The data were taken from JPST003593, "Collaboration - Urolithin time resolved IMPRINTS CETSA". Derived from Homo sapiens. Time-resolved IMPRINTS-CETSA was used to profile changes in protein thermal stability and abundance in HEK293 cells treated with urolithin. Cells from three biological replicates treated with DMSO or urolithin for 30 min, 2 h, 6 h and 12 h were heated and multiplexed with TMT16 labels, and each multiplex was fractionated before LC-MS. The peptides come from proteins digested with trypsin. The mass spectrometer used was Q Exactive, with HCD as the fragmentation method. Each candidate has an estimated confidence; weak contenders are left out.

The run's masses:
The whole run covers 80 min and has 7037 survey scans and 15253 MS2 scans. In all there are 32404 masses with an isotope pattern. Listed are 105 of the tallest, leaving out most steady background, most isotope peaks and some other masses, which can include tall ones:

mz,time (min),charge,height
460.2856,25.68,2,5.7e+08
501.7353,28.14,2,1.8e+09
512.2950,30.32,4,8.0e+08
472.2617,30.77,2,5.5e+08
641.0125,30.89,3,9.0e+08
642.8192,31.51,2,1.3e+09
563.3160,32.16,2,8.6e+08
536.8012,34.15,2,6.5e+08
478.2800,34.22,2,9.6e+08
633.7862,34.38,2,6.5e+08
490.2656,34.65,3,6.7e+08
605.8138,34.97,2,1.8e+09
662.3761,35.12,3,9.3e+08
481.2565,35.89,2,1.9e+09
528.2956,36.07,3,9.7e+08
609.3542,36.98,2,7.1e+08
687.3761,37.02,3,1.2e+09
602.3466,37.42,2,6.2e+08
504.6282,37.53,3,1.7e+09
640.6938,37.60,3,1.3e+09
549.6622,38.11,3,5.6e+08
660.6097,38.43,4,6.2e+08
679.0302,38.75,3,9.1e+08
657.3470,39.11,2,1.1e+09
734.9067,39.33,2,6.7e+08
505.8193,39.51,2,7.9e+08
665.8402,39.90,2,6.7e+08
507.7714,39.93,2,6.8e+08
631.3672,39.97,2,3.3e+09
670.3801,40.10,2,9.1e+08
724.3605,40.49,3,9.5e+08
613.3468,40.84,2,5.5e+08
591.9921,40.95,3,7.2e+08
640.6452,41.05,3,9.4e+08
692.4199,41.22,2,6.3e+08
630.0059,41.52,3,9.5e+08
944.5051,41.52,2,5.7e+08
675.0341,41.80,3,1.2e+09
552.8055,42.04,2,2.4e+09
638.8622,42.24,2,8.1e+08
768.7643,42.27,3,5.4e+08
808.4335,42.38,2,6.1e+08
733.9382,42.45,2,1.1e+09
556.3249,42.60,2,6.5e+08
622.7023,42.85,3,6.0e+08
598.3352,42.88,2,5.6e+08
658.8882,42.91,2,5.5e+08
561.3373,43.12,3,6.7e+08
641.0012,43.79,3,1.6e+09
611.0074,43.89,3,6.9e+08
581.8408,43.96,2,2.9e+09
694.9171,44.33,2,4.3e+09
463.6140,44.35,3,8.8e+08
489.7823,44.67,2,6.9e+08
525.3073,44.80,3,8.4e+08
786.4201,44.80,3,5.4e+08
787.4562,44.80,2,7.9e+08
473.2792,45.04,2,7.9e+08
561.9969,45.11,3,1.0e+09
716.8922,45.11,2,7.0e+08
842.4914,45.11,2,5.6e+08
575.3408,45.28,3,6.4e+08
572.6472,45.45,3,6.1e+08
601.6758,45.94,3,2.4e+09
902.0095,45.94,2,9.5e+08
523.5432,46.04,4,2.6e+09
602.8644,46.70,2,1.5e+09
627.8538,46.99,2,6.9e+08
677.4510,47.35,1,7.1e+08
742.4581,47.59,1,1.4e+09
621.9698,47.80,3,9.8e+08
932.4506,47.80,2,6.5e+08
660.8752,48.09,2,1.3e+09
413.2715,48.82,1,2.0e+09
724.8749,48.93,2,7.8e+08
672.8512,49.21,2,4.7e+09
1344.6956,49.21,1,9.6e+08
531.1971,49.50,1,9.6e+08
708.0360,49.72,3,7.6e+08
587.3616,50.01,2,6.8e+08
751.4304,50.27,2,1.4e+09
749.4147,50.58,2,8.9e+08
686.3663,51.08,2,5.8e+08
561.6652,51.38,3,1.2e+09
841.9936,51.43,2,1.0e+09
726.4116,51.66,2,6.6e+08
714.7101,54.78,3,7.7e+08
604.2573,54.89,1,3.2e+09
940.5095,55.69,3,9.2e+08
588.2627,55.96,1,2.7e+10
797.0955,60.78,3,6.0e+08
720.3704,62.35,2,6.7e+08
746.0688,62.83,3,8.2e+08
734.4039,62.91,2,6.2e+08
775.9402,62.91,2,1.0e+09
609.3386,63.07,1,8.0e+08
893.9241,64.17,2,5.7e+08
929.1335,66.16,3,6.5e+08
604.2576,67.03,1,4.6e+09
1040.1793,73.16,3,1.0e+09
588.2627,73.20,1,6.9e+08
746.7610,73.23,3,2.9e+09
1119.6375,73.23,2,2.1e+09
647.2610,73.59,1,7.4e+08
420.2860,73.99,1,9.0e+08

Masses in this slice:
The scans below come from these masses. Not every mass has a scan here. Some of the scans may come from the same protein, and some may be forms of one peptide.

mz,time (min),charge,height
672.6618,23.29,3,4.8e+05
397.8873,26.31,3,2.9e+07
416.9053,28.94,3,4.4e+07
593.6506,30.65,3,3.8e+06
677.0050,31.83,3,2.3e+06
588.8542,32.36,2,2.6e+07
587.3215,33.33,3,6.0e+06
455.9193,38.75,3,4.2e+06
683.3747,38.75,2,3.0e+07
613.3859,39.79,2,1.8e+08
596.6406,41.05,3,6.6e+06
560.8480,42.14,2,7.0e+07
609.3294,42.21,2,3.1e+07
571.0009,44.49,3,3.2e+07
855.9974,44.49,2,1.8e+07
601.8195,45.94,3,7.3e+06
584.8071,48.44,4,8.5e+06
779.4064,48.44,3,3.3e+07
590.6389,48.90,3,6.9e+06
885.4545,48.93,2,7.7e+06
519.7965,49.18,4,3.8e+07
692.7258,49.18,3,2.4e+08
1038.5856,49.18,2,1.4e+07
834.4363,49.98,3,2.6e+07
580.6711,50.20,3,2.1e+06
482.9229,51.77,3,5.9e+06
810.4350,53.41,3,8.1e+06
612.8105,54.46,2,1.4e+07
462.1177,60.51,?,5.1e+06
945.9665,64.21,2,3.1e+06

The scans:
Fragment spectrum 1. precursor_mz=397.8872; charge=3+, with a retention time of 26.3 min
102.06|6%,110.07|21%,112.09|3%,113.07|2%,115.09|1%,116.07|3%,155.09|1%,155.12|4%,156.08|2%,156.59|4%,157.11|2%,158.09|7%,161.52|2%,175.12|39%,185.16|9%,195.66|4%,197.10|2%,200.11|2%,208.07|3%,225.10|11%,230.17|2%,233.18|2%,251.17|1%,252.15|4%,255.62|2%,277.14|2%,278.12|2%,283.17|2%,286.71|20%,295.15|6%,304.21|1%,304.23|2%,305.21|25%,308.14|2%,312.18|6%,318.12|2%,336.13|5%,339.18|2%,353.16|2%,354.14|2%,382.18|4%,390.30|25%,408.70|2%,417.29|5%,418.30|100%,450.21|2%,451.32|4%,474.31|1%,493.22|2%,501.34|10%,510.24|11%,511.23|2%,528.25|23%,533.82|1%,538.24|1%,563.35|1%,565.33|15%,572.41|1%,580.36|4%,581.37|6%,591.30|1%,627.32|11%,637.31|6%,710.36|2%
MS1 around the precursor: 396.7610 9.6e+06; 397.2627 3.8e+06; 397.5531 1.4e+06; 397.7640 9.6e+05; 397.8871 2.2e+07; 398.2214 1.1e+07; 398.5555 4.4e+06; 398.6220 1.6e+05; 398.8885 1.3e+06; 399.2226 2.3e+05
Match: [TMTpro]-LM[Oxidation]VESHR
Conf.: 0.99
From: Galactokinase (GALK1, P51570)
Assigned peaks: imm. E 102.06; imm. H 110.07; imm. R-NH3 112.09; y2++ 156.59; y1-H2O 157.11; y1-NH3 158.09; y1 175.12; int(SH-CO) 197.10; y3++ 200.11; int(SH) 225.10; y4-H2O++ 255.62; y2-NH3 295.15; tag ion 305.21; y2 312.18; int(ESH-H2O) 336.13; int(ESH) 354.14; y3-NH3 382.18; a1 390.30; b1 418.30; b2-CH4SO 501.34; y4-H2O 510.24; y4-NH3 511.23; y4 528.25; b2 565.33; y5 627.32; y6-CH4SO 710.36

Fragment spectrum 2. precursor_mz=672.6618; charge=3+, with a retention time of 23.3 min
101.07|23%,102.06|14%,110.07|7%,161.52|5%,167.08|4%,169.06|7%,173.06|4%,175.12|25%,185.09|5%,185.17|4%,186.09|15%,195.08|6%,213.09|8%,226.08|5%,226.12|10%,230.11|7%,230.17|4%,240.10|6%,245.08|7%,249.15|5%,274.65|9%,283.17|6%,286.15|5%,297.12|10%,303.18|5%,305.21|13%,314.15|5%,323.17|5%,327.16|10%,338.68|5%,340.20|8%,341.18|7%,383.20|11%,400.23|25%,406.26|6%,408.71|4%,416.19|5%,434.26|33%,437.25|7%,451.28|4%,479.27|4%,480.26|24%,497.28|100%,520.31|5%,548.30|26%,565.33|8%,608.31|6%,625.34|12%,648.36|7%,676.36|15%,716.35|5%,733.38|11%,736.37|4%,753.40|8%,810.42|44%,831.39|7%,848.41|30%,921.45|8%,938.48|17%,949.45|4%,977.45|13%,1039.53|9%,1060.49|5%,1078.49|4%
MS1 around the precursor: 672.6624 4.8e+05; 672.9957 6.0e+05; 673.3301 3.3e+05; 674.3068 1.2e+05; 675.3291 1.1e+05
Match: [TMTpro]-ENQGDETQGQQPPQR
Conf.: 0.99
From: Y-box-binding protein 1 (YBX1, P67809)
Assigned peaks: imm. Q 101.07; imm. E 102.06; int(GD) 173.06; y1 175.12; int(QG) 186.09; int(QP) 226.12; int(TQ) 230.11; int(DE) 245.08; y4++ 249.15; y2-NH3 286.15; y2 303.18; tag ion 305.21; int(QGQ) 314.15; int(QPP) 323.17; y3-NH3 383.20; y3 400.23; a1 406.26; b1 434.26; y4-H2O 479.27; y4-NH3 480.26; y4 497.28; a2 520.31; b2 548.30; y5-NH3 608.31; y5 625.34; a3 648.36; b3 676.36; b4-NH3 716.35; b4 733.38; y6-NH3 736.37; y6 753.40; y7 810.42; b5-NH3 831.39; b5 848.41; y8-NH3 921.45; y8 938.48; a6 949.45; b6 977.45; y9 1039.53; b7-H2O 1060.49; b7 1078.49

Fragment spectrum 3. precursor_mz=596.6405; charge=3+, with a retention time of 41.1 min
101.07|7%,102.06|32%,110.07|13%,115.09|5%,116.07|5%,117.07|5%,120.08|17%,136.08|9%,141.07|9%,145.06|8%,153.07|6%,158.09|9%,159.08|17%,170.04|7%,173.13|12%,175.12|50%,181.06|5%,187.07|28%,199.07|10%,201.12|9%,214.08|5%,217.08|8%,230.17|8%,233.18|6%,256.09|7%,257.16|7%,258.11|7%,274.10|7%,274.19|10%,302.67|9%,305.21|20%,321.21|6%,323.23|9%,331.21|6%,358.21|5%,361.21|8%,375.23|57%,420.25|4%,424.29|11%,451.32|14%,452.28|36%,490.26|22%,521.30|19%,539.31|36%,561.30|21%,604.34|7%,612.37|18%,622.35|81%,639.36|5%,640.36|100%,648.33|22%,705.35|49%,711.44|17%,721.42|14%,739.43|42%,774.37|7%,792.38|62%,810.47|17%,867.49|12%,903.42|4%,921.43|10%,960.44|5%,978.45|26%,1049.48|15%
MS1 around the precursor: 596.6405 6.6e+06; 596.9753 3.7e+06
Match: [TMTpro]-FSTVAGESGSADTVR
Conf.: 0.99
From: Catalase (CAT, P04040)
Assigned peaks: imm. E 102.06; int(SG-CO) 117.07; imm. F 120.08; int(SA-H2O) 141.07; int(SG) 145.06; y1-NH3 158.09; int(SA) 159.08; int(TV-CO) 173.13; y1 175.12; int(GE) 187.07; int(ES-H2O) 199.07; int(TV) 201.12; int(ES) 217.08; int(GES-H2O) 256.09; y2-NH3 257.16; int(AGE) 258.11; int(GES) 274.10; y2 274.19; tag ion 305.21; y3-NH3 358.21; y3 375.23; a1 424.29; b1 452.28; y4 490.26; b2-H2O 521.30; b2 539.31; y5 561.30; a3 612.37; b3-H2O 622.35; b3 640.36; y6 648.33; y7 705.35; a4 711.44; b4-H2O 721.42; b4 739.43; y8-H2O 774.37; y8 792.38; b5 810.47; b6 867.49; y9-H2O 903.42; y9 921.43; y10-H2O 960.44; y10 978.45; y11 1049.48

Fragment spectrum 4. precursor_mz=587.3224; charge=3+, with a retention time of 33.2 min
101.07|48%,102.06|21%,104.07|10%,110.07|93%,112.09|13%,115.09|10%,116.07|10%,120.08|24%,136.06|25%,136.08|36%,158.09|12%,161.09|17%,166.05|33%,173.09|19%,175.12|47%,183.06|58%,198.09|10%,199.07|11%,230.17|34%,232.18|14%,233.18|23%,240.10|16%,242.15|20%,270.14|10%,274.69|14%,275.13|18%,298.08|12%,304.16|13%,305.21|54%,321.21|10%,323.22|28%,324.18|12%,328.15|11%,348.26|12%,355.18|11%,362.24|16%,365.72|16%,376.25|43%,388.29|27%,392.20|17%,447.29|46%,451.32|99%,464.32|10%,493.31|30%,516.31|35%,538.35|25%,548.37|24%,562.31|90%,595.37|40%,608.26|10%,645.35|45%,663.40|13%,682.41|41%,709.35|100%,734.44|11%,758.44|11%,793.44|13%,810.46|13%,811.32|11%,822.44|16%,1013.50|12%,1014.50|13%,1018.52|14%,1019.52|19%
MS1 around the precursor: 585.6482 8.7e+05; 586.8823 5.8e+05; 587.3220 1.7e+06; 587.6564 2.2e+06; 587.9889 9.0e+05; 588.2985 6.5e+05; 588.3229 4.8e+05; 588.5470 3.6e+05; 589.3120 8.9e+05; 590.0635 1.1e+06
Match: [TMTpro]-AAN[Deamidated]M[Oxidation]LQQSGSK[TMTpro]
Conf.: 0.99
From: ATP-dependent DNA helicase Q1 (RECQL, P46063)
Assigned peaks: imm. Q 101.07; tag ion 305.21; a1 348.26; b1 376.25; b2 447.29; y1 451.32; y2 538.35; b3 562.31; y3 595.37; b4-CH4SO 645.35; y4 682.41; b4 709.35; b5-CH4SO 758.44; y5-NH3 793.44; y5 810.46; b5 822.44

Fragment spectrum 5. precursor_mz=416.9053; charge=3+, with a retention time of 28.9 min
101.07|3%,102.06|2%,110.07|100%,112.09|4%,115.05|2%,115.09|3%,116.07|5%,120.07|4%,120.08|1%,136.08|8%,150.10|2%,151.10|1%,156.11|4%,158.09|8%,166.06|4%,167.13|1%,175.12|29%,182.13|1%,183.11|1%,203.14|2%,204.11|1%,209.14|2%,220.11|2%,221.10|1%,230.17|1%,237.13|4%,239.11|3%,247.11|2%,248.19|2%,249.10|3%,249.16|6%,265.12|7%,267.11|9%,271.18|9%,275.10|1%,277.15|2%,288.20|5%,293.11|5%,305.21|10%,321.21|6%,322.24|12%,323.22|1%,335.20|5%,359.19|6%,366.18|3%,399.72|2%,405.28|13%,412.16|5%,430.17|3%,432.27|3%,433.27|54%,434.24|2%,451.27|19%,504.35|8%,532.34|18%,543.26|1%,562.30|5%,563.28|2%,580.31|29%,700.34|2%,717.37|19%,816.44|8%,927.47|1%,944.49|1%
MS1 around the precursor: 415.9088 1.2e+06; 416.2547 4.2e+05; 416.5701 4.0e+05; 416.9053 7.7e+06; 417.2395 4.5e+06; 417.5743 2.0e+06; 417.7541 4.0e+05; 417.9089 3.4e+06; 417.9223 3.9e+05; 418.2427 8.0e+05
Match: [TMTpro]-QVHEYLR
Conf.: 0.99
From: Serine/threonine-protein phosphatase 2A 55 kDa regulatory subunit B alpha isoform (PPP2R2A, P63151) (or a close relative)
Assigned peaks: imm. Q 101.07; imm. E 102.06; imm. H 110.07; imm. R-NH3 112.09; imm. Y 136.08; y1-NH3 158.09; y1 175.12; int(VH-CO) 209.14; int(VH) 237.13; int(HE-CO) 239.11; int(HE-H2O) 249.10; int(YL-CO) 249.16; int(EY-CO) 265.12; int(HE) 267.11; y2-NH3 271.18; int(EY-H2O) 275.10; int(YL) 277.15; y2 288.20; int(EY) 293.11; tag ion 305.21; b3++ 335.20; y5++ 359.19; int(VHE) 366.18; b4++ 399.72; a1 405.28; int(HEY-H2O) 412.16; int(HEY) 430.17; b1 433.27; y3-NH3 434.24; y3 451.27; a2 504.35; b2 532.34; int(HEYL) 543.26; y4-H2O 562.30; y4-NH3 563.28; y4 580.31; y5-NH3 700.34; y5 717.37; y6 816.44; b5-NH3 944.49

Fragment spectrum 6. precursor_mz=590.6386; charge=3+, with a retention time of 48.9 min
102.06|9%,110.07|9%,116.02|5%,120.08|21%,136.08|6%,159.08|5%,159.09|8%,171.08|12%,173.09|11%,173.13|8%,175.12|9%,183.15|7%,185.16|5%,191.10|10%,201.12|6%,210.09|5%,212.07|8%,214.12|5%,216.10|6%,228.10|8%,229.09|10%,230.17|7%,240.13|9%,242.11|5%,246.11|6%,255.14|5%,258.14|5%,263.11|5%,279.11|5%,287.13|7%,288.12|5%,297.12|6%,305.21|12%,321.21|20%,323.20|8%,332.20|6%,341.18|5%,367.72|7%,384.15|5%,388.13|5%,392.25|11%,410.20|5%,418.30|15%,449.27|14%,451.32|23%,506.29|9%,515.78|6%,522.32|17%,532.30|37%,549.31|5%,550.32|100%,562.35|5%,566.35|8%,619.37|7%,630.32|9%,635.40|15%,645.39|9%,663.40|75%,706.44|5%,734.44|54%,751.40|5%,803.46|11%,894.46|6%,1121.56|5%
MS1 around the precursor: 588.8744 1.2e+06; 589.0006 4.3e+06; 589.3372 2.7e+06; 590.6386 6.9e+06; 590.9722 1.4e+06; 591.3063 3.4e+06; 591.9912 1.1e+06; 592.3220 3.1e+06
Match: [TMTpro]-IM[Oxidation]GEFEITEQPR
Conf.: 0.90
From: Protein OSCP1 (OSCP1, Q8WVF1)
Assigned peaks: imm. E 102.06; imm. F 120.08; y1 175.12; y2-NH3 255.14; tag ion 305.21; b1 418.30; y5 630.32; b4 751.40

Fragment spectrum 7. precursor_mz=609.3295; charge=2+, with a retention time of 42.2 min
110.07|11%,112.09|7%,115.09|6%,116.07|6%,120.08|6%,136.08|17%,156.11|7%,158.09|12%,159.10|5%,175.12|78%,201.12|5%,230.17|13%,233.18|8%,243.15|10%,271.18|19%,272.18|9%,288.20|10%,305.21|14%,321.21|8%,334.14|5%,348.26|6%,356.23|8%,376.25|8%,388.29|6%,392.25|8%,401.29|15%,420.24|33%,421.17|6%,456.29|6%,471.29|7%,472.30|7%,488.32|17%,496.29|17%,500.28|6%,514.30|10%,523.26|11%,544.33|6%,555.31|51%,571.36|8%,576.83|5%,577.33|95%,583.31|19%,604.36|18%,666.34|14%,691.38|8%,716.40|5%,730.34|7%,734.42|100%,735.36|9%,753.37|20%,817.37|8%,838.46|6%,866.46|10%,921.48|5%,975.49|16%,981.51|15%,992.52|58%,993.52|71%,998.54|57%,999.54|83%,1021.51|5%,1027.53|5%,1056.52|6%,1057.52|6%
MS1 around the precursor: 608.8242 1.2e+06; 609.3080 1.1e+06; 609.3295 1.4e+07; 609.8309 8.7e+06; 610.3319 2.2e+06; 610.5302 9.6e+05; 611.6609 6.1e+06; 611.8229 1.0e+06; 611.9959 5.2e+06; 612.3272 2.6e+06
Match: [TMTpro]-DYM[Oxidation]SIIR
Conf.: 0.99
From: Bifunctional UDP-N-acetylglucosamine 2-epimerase/N-acetylmannosamine kinase (GNE, Q9Y223)
Assigned peaks: imm. R-NH3 112.09; imm. Y 136.08; y1-NH3 158.09; y1 175.12; y2-NH3 271.18; y2 288.20; tag ion 305.21; a1 392.25; y3 401.29; b1 420.24; y4-NH3 471.29; y4 488.32; a2 555.31; y5-CH4SO 571.36; prec-CH4SO++ 577.33; b2 583.31; b3-CH4SO 666.34; b3 730.34; y6-CH4SO 734.42; b4-CH4SO 753.37; b4 817.37; b5-CH4SO 866.46

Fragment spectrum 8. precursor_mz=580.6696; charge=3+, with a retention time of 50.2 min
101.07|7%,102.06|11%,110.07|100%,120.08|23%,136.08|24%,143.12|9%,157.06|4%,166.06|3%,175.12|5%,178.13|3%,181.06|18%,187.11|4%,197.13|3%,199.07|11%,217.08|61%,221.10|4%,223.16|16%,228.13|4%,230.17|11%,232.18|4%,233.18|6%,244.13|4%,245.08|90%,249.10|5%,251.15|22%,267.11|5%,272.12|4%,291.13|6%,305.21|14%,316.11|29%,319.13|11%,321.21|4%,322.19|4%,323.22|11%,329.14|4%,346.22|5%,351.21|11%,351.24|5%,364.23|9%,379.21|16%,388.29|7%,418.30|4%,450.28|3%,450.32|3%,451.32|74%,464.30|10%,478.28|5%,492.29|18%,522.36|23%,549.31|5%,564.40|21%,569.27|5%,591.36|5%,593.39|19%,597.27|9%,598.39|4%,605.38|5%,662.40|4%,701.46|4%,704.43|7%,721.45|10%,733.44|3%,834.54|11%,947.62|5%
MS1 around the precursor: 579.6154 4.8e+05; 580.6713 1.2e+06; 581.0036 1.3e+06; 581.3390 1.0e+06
Match: DEAVGALHLIQAAK[TMTpro]
Conf.: 0.99
From: Bifunctional UDP-N-acetylglucosamine 2-epimerase/N-acetylmannosamine kinase (GNE, Q9Y223)
Assigned peaks: imm. Q 101.07; imm. E 102.06; imm. H 110.07; a2 217.08; int(LH-CO) 223.16; int(AVG) 228.13; b2 245.08; int(LH) 251.15; tag ion 305.21; b3 316.11; int(ALH) 322.19; int(LHL) 364.23; int(GALH) 379.21; y1 451.32; int(HLIQ) 492.29; y2 522.36; y3 593.39; y4-NH3 704.43; y4 721.45; y5 834.54; y6 947.62

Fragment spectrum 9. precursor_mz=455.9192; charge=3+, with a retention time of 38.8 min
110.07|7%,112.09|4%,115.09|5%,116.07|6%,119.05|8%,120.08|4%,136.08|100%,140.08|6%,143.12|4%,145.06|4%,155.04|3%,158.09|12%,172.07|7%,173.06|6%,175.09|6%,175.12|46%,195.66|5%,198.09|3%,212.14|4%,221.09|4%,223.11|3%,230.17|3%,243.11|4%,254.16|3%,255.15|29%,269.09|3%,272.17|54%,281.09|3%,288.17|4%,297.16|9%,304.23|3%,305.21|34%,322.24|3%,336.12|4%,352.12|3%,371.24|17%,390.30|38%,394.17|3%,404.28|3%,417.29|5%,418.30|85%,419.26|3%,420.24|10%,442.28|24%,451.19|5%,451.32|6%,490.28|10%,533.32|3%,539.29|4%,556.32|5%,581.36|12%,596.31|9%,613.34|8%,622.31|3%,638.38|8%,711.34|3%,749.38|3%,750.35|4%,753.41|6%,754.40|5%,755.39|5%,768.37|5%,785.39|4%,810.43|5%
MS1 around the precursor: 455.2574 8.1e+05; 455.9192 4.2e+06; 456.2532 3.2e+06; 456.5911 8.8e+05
Match: [TMTpro]-IYGDGNAVPR
Conf.: 0.99
From: Bifunctional UDP-N-acetylglucosamine 2-epimerase/N-acetylmannosamine kinase (GNE, Q9Y223)
Assigned peaks: imm. R-NH3 112.09; imm. Y 136.08; int(GD-CO) 145.06; y1-NH3 158.09; int(GN) 172.07; int(GD) 173.06; y1 175.12; int(YG) 221.09; int(GNA) 243.11; y2-H2O 254.16; y2-NH3 255.15; y2 272.17; tag ion 305.21; int(YGD) 336.12; y3 371.24; a1 390.30; b1 418.30; y4 442.28; y5-NH3 539.29; y5 556.32; b2 581.36; y6-NH3 596.31; y6 613.34; b3 638.38; y7-NH3 711.34; b4 753.41; y8-NH3 768.37; y8 785.39; b5 810.43

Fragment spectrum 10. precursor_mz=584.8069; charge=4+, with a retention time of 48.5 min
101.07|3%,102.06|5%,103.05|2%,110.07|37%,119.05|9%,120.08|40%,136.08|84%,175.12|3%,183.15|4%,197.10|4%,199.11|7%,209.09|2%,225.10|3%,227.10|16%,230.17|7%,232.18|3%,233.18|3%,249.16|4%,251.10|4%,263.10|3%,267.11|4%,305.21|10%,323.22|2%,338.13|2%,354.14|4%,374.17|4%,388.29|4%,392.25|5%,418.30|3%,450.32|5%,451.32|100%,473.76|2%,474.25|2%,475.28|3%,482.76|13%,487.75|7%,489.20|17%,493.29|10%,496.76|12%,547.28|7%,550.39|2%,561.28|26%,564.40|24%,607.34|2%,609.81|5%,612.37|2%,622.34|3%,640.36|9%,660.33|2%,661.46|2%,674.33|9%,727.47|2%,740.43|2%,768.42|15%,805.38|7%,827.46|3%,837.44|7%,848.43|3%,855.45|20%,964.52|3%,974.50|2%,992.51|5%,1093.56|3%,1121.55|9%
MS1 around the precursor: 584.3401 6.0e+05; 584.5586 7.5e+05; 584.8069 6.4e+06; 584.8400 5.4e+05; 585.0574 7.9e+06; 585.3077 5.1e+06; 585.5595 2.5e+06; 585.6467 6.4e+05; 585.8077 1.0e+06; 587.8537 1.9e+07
Match: [TMTpro]-STFQSHEPEFDYLK[TMTpro]
Conf.: 0.99
From: Serine/threonine-protein phosphatase 2A 55 kDa regulatory subunit B alpha isoform (PPP2R2A, P63151) (or a close relative)
Assigned peaks: imm. Q 101.07; imm. E 102.06; imm. H 110.07; imm. F 120.08; imm. Y 136.08; int(SH-CO) 197.10; int(EP-CO) 199.11; int(EP-H2O) 209.09; int(SH) 225.10; int(EP) 227.10; int(FD) 263.10; int(HE) 267.11; tag ion 305.21; int(SHE) 354.14; int(PEF) 374.17; b1 392.25; y1 451.32; b2-H2O 475.28; b6-H2O++ 487.75; int(PEFD) 489.20; b2 493.29; b6++ 496.76; b7++ 561.28; y2 564.40; b8++ 609.81; a3 612.37; b3 640.36; b9++ 674.33; y3 727.47; a4 740.43; b4 768.42; b11++ 805.38; a5 827.46; b5-H2O 837.44; b5 855.45; a6 964.52; b6-H2O 974.50; b6 992.51; a7 1093.56; b7 1121.55

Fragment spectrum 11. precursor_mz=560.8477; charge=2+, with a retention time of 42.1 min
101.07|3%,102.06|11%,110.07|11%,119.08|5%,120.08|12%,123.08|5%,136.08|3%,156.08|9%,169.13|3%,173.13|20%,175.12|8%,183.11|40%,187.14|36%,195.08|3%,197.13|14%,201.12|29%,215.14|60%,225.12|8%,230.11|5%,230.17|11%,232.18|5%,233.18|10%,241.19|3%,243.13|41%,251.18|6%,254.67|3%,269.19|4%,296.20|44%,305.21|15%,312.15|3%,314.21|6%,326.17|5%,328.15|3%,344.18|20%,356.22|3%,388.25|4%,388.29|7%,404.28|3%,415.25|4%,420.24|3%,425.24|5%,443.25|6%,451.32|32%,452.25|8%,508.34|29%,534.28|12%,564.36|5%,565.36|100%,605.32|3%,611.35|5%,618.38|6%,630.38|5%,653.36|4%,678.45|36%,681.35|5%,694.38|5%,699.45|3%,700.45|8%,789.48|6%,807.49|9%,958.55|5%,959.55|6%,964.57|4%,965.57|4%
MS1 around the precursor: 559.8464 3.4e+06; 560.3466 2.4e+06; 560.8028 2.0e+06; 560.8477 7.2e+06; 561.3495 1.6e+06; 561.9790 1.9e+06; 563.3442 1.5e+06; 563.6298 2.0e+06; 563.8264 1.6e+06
Match: VTLELGGK[TMTpro]
Conf.: 0.99
From: Aldehyde dehydrogenase X, mitochondrial (ALDH1B1, P30837) (or a close relative)
Assigned peaks: imm. E 102.06; a2 173.13; b2-H2O 183.11; int(TL-CO) 187.14; int(TL-H2O) 197.13; b2 201.12; int(TL) 215.14; int(LE-H2O) 225.12; int(LE) 243.13; b3-H2O 296.20; tag ion 305.21; b3 314.21; int(TLE-H2O) 326.17; int(TLE) 344.18; int(LEL) 356.22; a4 415.25; b4-H2O 425.24; b4 443.25; y1 451.32; y2 508.34; y3 565.36; y4 678.45; y5-H2O 789.48; y5 807.49

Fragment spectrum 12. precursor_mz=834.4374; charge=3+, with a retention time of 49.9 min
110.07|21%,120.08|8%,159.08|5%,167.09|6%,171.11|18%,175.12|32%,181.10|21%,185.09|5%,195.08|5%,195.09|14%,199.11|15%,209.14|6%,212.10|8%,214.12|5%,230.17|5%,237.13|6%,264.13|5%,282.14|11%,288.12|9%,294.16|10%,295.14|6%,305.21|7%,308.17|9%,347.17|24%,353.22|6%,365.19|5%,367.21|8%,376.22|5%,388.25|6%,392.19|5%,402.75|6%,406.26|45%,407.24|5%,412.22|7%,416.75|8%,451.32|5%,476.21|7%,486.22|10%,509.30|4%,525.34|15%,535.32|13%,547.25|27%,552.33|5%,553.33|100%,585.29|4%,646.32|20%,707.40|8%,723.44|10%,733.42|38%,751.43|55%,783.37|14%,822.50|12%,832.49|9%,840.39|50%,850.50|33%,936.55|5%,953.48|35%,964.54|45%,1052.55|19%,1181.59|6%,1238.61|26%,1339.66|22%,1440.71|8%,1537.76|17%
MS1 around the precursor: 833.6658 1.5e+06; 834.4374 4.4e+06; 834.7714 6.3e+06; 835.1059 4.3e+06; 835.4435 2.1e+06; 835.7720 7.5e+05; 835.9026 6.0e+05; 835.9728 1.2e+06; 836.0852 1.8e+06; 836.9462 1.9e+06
Match: [TMTpro]-TFPTVNPTTGEVIGHVAEGDR
Conf.: 0.99
From: Aldehyde dehydrogenase X, mitochondrial (ALDH1B1, P30837)
Assigned peaks: imm. H 110.07; imm. F 120.08; int(TG) 159.08; int(GH-CO) 167.09; int(IG) 171.11; y1 175.12; int(PT-H2O) 181.10; int(GH) 195.09; int(PT) 199.11; int(HV-CO) 209.14; int(NP) 212.10; int(VN) 214.12; int(HV) 237.13; int(TGE) 288.12; int(GHV) 294.16; tag ion 305.21; int(IGH) 308.17; y3 347.17; int(GHVA) 365.19; y7++ 392.19; b1 406.26; int(VIGH) 407.24; int(PTVN) 412.22; y4 476.21; int(PTTGE) 486.22; a2 525.34; b2-H2O 535.32; y5 547.25; b2 553.33; int(PTTGEV) 585.29; y6 646.32; a4 723.44; b4-H2O 733.42; b4 751.43; y7 783.37; a5 822.50; b5-H2O 832.49; y8 840.39; b5 850.50; a6 936.55; y9 953.48; b6 964.54; y10 1052.55; y11 1181.59; y12 1238.61; y13 1339.66; y14 1440.71; y15 1537.76

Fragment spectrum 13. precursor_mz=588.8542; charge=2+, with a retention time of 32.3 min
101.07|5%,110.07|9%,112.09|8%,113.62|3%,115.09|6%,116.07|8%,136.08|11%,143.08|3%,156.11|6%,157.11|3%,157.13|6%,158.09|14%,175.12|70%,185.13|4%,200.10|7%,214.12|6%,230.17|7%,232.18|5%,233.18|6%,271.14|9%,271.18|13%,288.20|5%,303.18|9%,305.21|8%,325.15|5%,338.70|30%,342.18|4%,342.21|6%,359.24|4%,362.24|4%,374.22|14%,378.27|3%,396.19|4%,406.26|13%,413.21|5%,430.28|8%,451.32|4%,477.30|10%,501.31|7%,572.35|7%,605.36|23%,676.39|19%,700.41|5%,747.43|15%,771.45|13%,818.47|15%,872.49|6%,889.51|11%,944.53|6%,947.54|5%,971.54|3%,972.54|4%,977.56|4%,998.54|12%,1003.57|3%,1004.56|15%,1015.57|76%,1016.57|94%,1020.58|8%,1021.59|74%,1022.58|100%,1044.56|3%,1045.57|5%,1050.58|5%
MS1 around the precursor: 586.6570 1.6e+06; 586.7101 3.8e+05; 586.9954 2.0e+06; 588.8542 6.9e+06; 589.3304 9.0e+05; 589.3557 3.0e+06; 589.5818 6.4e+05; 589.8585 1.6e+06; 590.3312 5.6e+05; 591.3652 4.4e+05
Match: [TMTpro]-TAQAAAALR
Conf.: 0.99
From: Galactokinase (GALK1, P51570)
Assigned peaks: imm. Q 101.07; imm. R-NH3 112.09; y1-H2O 157.11; y1-NH3 158.09; y1 175.12; int(AAA) 214.12; int(AQA) 271.14; y2-NH3 271.18; y2 288.20; tag ion 305.21; int(AQAA) 342.18; y3-NH3 342.21; y3 359.24; a1 378.27; b1 406.26; y4 430.28; b2 477.30; y5 501.31; y6 572.35; b3 605.36; b4 676.39; y7 700.41; b5 747.43; y8 771.45; b6 818.47; b7 889.51

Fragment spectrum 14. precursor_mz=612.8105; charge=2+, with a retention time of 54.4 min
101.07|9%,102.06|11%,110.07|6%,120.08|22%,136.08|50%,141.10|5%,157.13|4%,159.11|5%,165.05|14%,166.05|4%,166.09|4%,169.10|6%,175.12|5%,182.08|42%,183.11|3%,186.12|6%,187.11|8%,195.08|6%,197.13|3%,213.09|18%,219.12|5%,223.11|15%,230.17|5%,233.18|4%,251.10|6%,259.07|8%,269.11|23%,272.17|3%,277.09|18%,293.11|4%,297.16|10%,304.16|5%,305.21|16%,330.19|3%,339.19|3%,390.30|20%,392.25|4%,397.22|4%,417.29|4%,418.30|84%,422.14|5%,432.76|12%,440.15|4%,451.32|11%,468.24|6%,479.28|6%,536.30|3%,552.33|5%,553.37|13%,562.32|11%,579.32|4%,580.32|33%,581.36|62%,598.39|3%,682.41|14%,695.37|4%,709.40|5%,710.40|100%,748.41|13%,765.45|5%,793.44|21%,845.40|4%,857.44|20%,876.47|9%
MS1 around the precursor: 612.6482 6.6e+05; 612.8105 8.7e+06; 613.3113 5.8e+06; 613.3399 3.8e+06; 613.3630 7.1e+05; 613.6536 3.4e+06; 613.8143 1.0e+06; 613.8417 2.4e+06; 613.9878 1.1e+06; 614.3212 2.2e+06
Match: [TMTpro]-LYEM[Oxidation]VSY
Conf.: 0.99
From: ATP-dependent DNA helicase Q1 (RECQL, P46063)
Assigned peaks: imm. E 102.06; imm. Y 136.08; int(VS-CO) 159.11; int(VS-H2O) 169.10; y1 182.08; int(VS) 187.11; y2-H2O 251.10; int(EM[Oxidation]-H2O) 259.07; y2 269.11; int(EM[Oxidation]) 277.09; int(YE) 293.11; tag ion 305.21; a1 390.30; b1 418.30; int(YEM[Oxidation]-H2O) 422.14; int(YEM[Oxidation]) 440.15; a2 553.37; b2 581.36; a3 682.41; b3 710.40; b4-CH4SO 793.44; b4 857.44

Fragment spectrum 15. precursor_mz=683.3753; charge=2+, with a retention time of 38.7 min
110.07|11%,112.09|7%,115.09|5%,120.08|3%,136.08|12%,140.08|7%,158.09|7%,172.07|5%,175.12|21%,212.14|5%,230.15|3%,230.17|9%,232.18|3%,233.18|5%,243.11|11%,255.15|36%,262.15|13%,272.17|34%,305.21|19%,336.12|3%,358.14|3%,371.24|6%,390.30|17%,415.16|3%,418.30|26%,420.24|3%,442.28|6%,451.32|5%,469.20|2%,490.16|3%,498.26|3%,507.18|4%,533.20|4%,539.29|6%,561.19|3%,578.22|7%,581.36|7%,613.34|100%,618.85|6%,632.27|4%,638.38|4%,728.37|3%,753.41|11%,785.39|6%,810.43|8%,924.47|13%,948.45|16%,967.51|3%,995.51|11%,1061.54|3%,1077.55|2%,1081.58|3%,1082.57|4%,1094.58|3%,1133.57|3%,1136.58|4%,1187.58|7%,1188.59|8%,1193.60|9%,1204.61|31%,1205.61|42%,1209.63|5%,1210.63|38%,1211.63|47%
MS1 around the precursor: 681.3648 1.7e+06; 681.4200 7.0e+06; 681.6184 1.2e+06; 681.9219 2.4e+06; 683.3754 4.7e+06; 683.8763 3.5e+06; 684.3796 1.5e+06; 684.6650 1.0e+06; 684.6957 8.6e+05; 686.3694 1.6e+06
Same neutral mass as scan 9, in a different charge state and at about the same time. The peaks in common include scan 9's b4, b5, y1, y2, y3, y4, y6 and y8.
Match: [TMTpro]-IYGDGNAVPR
Conf.: 0.99
From: Bifunctional UDP-N-acetylglucosamine 2-epimerase/N-acetylmannosamine kinase (GNE, Q9Y223)
Assigned peaks: imm. R-NH3 112.09; imm. Y 136.08; y1-NH3 158.09; int(GN) 172.07; y1 175.12; int(GNA) 243.11; y2-NH3 255.15; y2 272.17; tag ion 305.21; int(YGD) 336.12; int(DGNA) 358.14; y3 371.24; a1 390.30; b1 418.30; y4 442.28; y5-NH3 539.29; b2 581.36; y6 613.34; b3 638.38; y7 728.37; b4 753.41; y8 785.39; b5 810.43; b6 924.47; y9 948.45; a7 967.51; b7 995.51; b8-NH3 1077.55; b8 1094.58

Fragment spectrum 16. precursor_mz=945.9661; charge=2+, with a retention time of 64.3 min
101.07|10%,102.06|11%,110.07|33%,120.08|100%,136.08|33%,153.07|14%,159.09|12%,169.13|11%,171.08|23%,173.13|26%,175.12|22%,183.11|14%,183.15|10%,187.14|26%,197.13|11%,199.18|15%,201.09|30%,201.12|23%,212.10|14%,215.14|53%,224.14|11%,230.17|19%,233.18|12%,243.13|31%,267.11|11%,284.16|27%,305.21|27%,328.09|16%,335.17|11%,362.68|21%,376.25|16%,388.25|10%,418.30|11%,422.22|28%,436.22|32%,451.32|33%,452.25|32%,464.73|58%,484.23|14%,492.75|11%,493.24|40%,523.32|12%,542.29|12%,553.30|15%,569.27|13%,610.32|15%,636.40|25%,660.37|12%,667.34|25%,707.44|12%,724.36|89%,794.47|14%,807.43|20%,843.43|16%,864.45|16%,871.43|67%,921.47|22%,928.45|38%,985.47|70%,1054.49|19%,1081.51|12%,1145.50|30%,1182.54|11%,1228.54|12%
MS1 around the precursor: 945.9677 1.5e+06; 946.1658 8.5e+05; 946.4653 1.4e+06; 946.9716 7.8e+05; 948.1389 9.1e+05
Match: [TMTpro]-M[Oxidation]TGGGFGGC[Carbamidomethyl]TVTLLEA
Conf.: 0.99
From: Galactokinase (GALK1, P51570)
Assigned peaks: imm. E 102.06; imm. F 120.08; y2-H2O 201.09; tag ion 305.21; b1 452.25; b2 553.30; b3 610.32; b5-CH4SO 660.37; b4 667.34; b5 724.36; b6-CH4SO 807.43; a6 843.43; b7-CH4SO 864.45; b6 871.43; b8-CH4SO 921.47; b7 928.45; b8 985.47; b9-CH4SO 1081.51; b9 1145.50; b10-H2O 1228.54

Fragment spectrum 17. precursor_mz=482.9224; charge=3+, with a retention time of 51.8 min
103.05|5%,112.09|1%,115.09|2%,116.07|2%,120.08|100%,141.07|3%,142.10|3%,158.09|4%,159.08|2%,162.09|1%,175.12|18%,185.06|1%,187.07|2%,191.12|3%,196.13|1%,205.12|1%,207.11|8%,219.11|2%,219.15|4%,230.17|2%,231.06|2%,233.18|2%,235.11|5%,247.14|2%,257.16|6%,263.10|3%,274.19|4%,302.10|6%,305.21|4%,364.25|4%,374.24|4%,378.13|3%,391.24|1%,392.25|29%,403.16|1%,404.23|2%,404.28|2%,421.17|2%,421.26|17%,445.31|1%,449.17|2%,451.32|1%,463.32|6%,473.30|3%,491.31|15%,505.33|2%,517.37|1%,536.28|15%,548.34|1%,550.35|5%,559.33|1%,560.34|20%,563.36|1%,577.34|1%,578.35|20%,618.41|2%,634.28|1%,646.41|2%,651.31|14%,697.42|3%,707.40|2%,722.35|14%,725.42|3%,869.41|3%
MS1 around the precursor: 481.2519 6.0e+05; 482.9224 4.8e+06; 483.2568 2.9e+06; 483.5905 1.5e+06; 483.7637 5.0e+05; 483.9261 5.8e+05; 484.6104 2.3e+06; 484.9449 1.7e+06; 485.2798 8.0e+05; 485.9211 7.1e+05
Match: [TMTpro]-SVSFADDFVR
Conf.: 0.99
From: Serpin H1 (SERPINH1, P50454)
Assigned peaks: imm. R-NH3 112.09; imm. F 120.08; y1-NH3 158.09; int(AD-CO) 159.08; y1 175.12; int(AD) 187.07; int(FA-CO) 191.12; int(SF-CO) 207.11; int(FA) 219.11; int(FV-CO) 219.15; int(DD) 231.06; int(SF) 235.11; int(FV) 247.14; y2-NH3 257.16; int(DF) 263.10; y2 274.19; int(ADD) 302.10; tag ion 305.21; a1 364.25; int(DDF) 378.13; b1 392.25; y3-NH3 404.23; int(SFAD) 421.17; y3 421.26; int(FADD) 449.17; a2 463.32; b2-H2O 473.30; b2 491.31; y4 536.28; a3 550.35; b3-H2O 560.34; b3 578.35; y5-NH3 634.28; y5 651.31; a4 697.42; b4-H2O 707.40; y6 722.35; b4 725.42; y7 869.41

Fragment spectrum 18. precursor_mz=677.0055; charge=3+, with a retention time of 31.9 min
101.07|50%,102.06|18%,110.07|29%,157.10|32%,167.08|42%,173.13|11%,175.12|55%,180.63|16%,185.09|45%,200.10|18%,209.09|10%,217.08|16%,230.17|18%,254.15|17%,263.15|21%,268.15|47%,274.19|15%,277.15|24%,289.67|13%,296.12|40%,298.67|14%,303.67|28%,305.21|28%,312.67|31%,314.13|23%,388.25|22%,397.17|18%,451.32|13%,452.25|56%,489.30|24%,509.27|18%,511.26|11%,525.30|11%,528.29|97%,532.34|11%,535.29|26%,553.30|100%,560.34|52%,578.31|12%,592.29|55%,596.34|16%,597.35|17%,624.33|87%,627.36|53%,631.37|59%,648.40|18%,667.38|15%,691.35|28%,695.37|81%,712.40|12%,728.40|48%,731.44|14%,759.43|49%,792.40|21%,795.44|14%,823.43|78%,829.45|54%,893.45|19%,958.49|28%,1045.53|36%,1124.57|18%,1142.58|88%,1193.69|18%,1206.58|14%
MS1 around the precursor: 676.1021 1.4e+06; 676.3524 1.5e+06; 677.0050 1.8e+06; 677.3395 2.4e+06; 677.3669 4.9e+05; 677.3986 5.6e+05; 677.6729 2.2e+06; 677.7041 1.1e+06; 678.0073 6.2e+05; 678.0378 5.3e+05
Match: [TMTpro]-M[Oxidation]TAAQPSETTVGNM[Oxidation]VR
Conf.: 0.99
From: Translation initiation factor eIF2B subunit beta (EIF2B2, P49770)
Assigned peaks: imm. Q 101.07; imm. E 102.06; y1 175.12; y2 274.19; int(PSE-H2O) 296.12; tag ion 305.21; int(PSE) 314.13; b1 452.25; b2-CH4SO 489.30; a2 525.30; y5-CH4SO 528.29; b2-H2O 535.29; b2 553.30; b3-CH4SO 560.34; y5 592.29; a3 596.34; b3 624.33; y6-CH4SO 627.36; b4-CH4SO 631.37; a4 667.38; y6 691.35; b4 695.37; y7-CH4SO 728.40; b5-CH4SO 759.43; y7 792.40; a5 795.44; b5 823.43; y8-CH4SO 829.45; y8 893.45; y9-CH4SO 958.49; y10-CH4SO 1045.53; y11-CH4SO 1142.58; y11 1206.58

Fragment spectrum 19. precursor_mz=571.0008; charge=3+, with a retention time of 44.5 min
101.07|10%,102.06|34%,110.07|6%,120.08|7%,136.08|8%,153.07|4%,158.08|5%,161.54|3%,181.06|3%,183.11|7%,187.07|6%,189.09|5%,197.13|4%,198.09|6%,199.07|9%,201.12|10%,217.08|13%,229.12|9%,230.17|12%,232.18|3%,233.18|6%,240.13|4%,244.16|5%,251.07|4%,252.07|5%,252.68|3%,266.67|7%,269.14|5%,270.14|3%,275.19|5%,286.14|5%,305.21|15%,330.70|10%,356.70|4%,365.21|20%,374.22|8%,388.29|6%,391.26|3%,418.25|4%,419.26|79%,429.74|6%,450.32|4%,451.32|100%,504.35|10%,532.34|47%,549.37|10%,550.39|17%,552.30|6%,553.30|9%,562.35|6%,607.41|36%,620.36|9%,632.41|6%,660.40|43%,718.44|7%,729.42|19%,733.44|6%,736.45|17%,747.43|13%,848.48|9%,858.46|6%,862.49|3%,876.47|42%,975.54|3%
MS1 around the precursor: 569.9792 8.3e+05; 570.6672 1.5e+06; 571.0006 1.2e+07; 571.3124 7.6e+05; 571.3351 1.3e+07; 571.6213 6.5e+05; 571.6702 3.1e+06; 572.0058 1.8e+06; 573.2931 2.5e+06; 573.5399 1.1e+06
Match: [TMTpro]-NLQSEVEGVK[TMTpro]
Conf.: 0.99
From: Vesicle-associated membrane protein 8 (VAMP8, Q9BV40)
Assigned peaks: imm. Q 101.07; imm. E 102.06; int(EG) 187.07; int(SE-CO) 189.09; int(SE-H2O) 199.07; int(EV-CO) 201.12; int(SE) 217.08; int(EV) 229.12; int(VEG) 286.14; tag ion 305.21; a1 391.26; b1 419.26; y1 451.32; a2 504.35; b2 532.34; y2 550.39; y3 607.41; a3 632.41; b3 660.40; y4-H2O 718.44; b4-H2O 729.42; y4 736.45; b4 747.43; a5 848.48; b5-H2O 858.46; b5 876.47; b6 975.54

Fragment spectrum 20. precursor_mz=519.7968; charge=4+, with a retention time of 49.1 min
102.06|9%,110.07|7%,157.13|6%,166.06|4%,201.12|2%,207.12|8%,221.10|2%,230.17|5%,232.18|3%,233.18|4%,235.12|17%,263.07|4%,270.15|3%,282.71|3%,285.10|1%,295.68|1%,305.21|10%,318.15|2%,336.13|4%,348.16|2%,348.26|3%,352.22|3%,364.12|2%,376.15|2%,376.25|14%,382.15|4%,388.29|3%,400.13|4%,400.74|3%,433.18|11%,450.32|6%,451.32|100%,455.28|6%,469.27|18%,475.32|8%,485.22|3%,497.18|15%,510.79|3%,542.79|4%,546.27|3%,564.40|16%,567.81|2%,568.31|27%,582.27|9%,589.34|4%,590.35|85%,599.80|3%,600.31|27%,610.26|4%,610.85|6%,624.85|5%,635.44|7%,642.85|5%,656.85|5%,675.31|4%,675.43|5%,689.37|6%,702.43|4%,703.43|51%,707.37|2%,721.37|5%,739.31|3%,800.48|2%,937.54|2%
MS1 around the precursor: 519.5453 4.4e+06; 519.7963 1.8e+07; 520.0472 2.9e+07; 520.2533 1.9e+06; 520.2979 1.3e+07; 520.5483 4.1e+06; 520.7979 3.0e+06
Match: [TMTpro]-AVDIPHM[Oxidation]DIEALK[TMTpro]
Conf.: 0.99
From: Large ribosomal subunit protein uL1 (RPL10A, P62906)
Assigned peaks: imm. E 102.06; imm. H 110.07; int(PH-CO) 207.12; int(PH) 235.12; int(M[Oxidation]D) 263.07; y2++ 282.71; int(HM[Oxidation]) 285.10; tag ion 305.21; a1 348.26; int(M[Oxidation]DI) 376.15; b1 376.25; int(PHM[Oxidation]) 382.15; int(HM[Oxidation]D) 400.13; y1 451.32; b6++ 469.27; b2 475.32; int(PHM[Oxidation]D) 497.18; b7++ 542.79; y2 564.40; b3 590.35; b8++ 600.31; int(PHM[Oxidation]DI) 610.26; y3 635.44; b9++ 656.85; a4 675.43; b4 703.43; b10++ 721.37; int(PHM[Oxidation]DIE) 739.31; b5 800.48; b6 937.54

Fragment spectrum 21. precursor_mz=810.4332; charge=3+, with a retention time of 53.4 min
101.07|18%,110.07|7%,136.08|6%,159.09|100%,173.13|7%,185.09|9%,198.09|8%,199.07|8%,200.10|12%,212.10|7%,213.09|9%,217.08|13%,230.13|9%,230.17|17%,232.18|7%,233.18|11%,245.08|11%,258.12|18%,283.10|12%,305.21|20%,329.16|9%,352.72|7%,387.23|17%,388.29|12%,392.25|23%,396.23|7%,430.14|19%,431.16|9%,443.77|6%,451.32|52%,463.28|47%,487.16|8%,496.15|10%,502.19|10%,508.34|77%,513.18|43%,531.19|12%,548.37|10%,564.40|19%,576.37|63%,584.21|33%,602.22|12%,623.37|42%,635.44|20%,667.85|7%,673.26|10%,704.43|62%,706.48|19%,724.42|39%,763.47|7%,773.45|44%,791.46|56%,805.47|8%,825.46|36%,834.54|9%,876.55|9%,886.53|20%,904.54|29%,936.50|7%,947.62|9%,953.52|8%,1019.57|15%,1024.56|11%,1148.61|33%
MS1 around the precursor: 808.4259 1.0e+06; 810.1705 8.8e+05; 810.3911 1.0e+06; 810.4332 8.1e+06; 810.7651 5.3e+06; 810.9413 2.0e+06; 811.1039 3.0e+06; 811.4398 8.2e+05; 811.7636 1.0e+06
Match: [TMTpro]-SALQSIN[Deamidated]EWAAQTTDGK[TMTpro]
Conf.: 0.99
From: Serpin H1 (SERPINH1, P50454)
Assigned peaks: imm. Q 101.07; imm. W 159.09; int(TD-H2O) 199.07; int(AQ) 200.10; int(TD) 217.08; int(WA-CO) 230.13; int(N[Deamidated]E) 245.08; int(WA) 258.12; tag ion 305.21; int(WAA) 329.16; b1 392.25; int(N[Deamidated]EW) 431.16; y1 451.32; b2 463.28; int(N[Deamidated]EWA) 502.19; y2 508.34; a3 548.37; b3 576.37; y3 623.37; b4 704.43; y4 724.42; a5 763.47; b5-H2O 773.45; b5 791.46; y5 825.46; a6 876.55; b6-H2O 886.53; b6 904.54; y6-NH3 936.50; y6 953.52; b7 1019.57; y7 1024.56; b8 1148.61

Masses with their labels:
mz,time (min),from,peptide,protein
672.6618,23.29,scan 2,[TMTpro]-ENQGDETQGQQPPQR,YBX1
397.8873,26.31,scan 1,[TMTpro]-LM[Oxidation]VESHR,GALK1
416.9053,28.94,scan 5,[TMTpro]-QVHEYLR,PPP2R2A (or a close relative)
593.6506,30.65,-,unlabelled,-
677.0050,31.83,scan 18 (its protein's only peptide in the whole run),[TMTpro]-M[Oxidation]TAAQPSETTVGNM[Oxidation]VR,EIF2B2 (rests on one peptide)
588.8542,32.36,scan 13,[TMTpro]-TAQAAAALR,GALK1
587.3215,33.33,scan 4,[TMTpro]-AAN[Deamidated]M[Oxidation]LQQSGSK[TMTpro],RECQL
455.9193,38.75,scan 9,[TMTpro]-IYGDGNAVPR,GNE
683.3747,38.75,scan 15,[TMTpro]-IYGDGNAVPR,GNE
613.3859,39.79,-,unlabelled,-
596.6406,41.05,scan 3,[TMTpro]-FSTVAGESGSADTVR,CAT
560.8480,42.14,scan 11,VTLELGGK[TMTpro],ALDH1B1 (or a close relative)
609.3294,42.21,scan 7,[TMTpro]-DYM[Oxidation]SIIR,GNE
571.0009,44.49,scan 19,[TMTpro]-NLQSEVEGVK[TMTpro],VAMP8
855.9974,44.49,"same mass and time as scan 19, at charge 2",[TMTpro]-NLQSEVEGVK[TMTpro],VAMP8
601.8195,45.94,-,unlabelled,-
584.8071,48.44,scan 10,[TMTpro]-STFQSHEPEFDYLK[TMTpro],PPP2R2A (or a close relative)
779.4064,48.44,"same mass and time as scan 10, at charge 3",[TMTpro]-STFQSHEPEFDYLK[TMTpro],PPP2R2A (or a close relative)
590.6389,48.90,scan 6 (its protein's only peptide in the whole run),[TMTpro]-IM[Oxidation]GEFEITEQPR,OSCP1 (rests on one peptide)
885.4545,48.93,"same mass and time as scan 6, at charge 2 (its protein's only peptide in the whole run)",[TMTpro]-IM[Oxidation]GEFEITEQPR,OSCP1 (rests on one peptide)
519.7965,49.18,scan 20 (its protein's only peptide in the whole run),[TMTpro]-AVDIPHM[Oxidation]DIEALK[TMTpro],RPL10A (rests on one peptide)
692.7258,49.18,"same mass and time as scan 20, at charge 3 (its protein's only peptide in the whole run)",[TMTpro]-AVDIPHM[Oxidation]DIEALK[TMTpro],RPL10A (rests on one peptide)
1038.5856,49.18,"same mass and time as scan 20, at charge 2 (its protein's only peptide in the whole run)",[TMTpro]-AVDIPHM[Oxidation]DIEALK[TMTpro],RPL10A (rests on one peptide)
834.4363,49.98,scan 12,[TMTpro]-TFPTVNPTTGEVIGHVAEGDR,ALDH1B1
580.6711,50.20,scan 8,DEAVGALHLIQAAK[TMTpro],GNE
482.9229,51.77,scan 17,[TMTpro]-SVSFADDFVR,SERPINH1
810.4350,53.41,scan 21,[TMTpro]-SALQSIN[Deamidated]EWAAQTTDGK[TMTpro],SERPINH1
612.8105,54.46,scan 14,[TMTpro]-LYEM[Oxidation]VSY,RECQL
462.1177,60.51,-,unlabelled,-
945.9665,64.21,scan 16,[TMTpro]-M[Oxidation]TGGGFGGC[Carbamidomethyl]TVTLLEA,GALK1

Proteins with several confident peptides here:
- Scans 1, 13 and 16: 3 peptides of Galactokinase (GALK1, P51570). These scans cover residues 288-296, 306-312 and 343-358 of its 392 residues.
- Scans 4 and 14: 2 peptides of ATP-dependent DNA helicase Q1 (RECQL, P46063). These scans cover residues 440-446 and 627-637 of its 649 residues.
- Scans 5 and 10: 2 peptides of Serine/threonine-protein phosphatase 2A 55 kDa regulatory subunit B alpha isoform (PPP2R2A, P63151). These scans cover residues 75-88 and 324-330 of its 447 residues. Each could also come from a close relative.
- Scans 7, 8, 9 and 15: 3 peptides of Bifunctional UDP-N-acetylglucosamine 2-epimerase/N-acetylmannosamine kinase (GNE, Q9Y223). These scans cover residues 196-202, 360-369 and 619-632 of its 722 residues.
- Scans 11 and 12: 2 peptides of Aldehyde dehydrogenase X, mitochondrial (ALDH1B1, P30837). These scans cover residues 53-73 and 282-289 of its 517 residues. 1 of the peptides could also come from a close relative.
- Scans 17 and 21: 2 peptides of Serpin H1 (SERPINH1, P50454). These scans cover residues 139-148 and 168-184 of its 418 residues.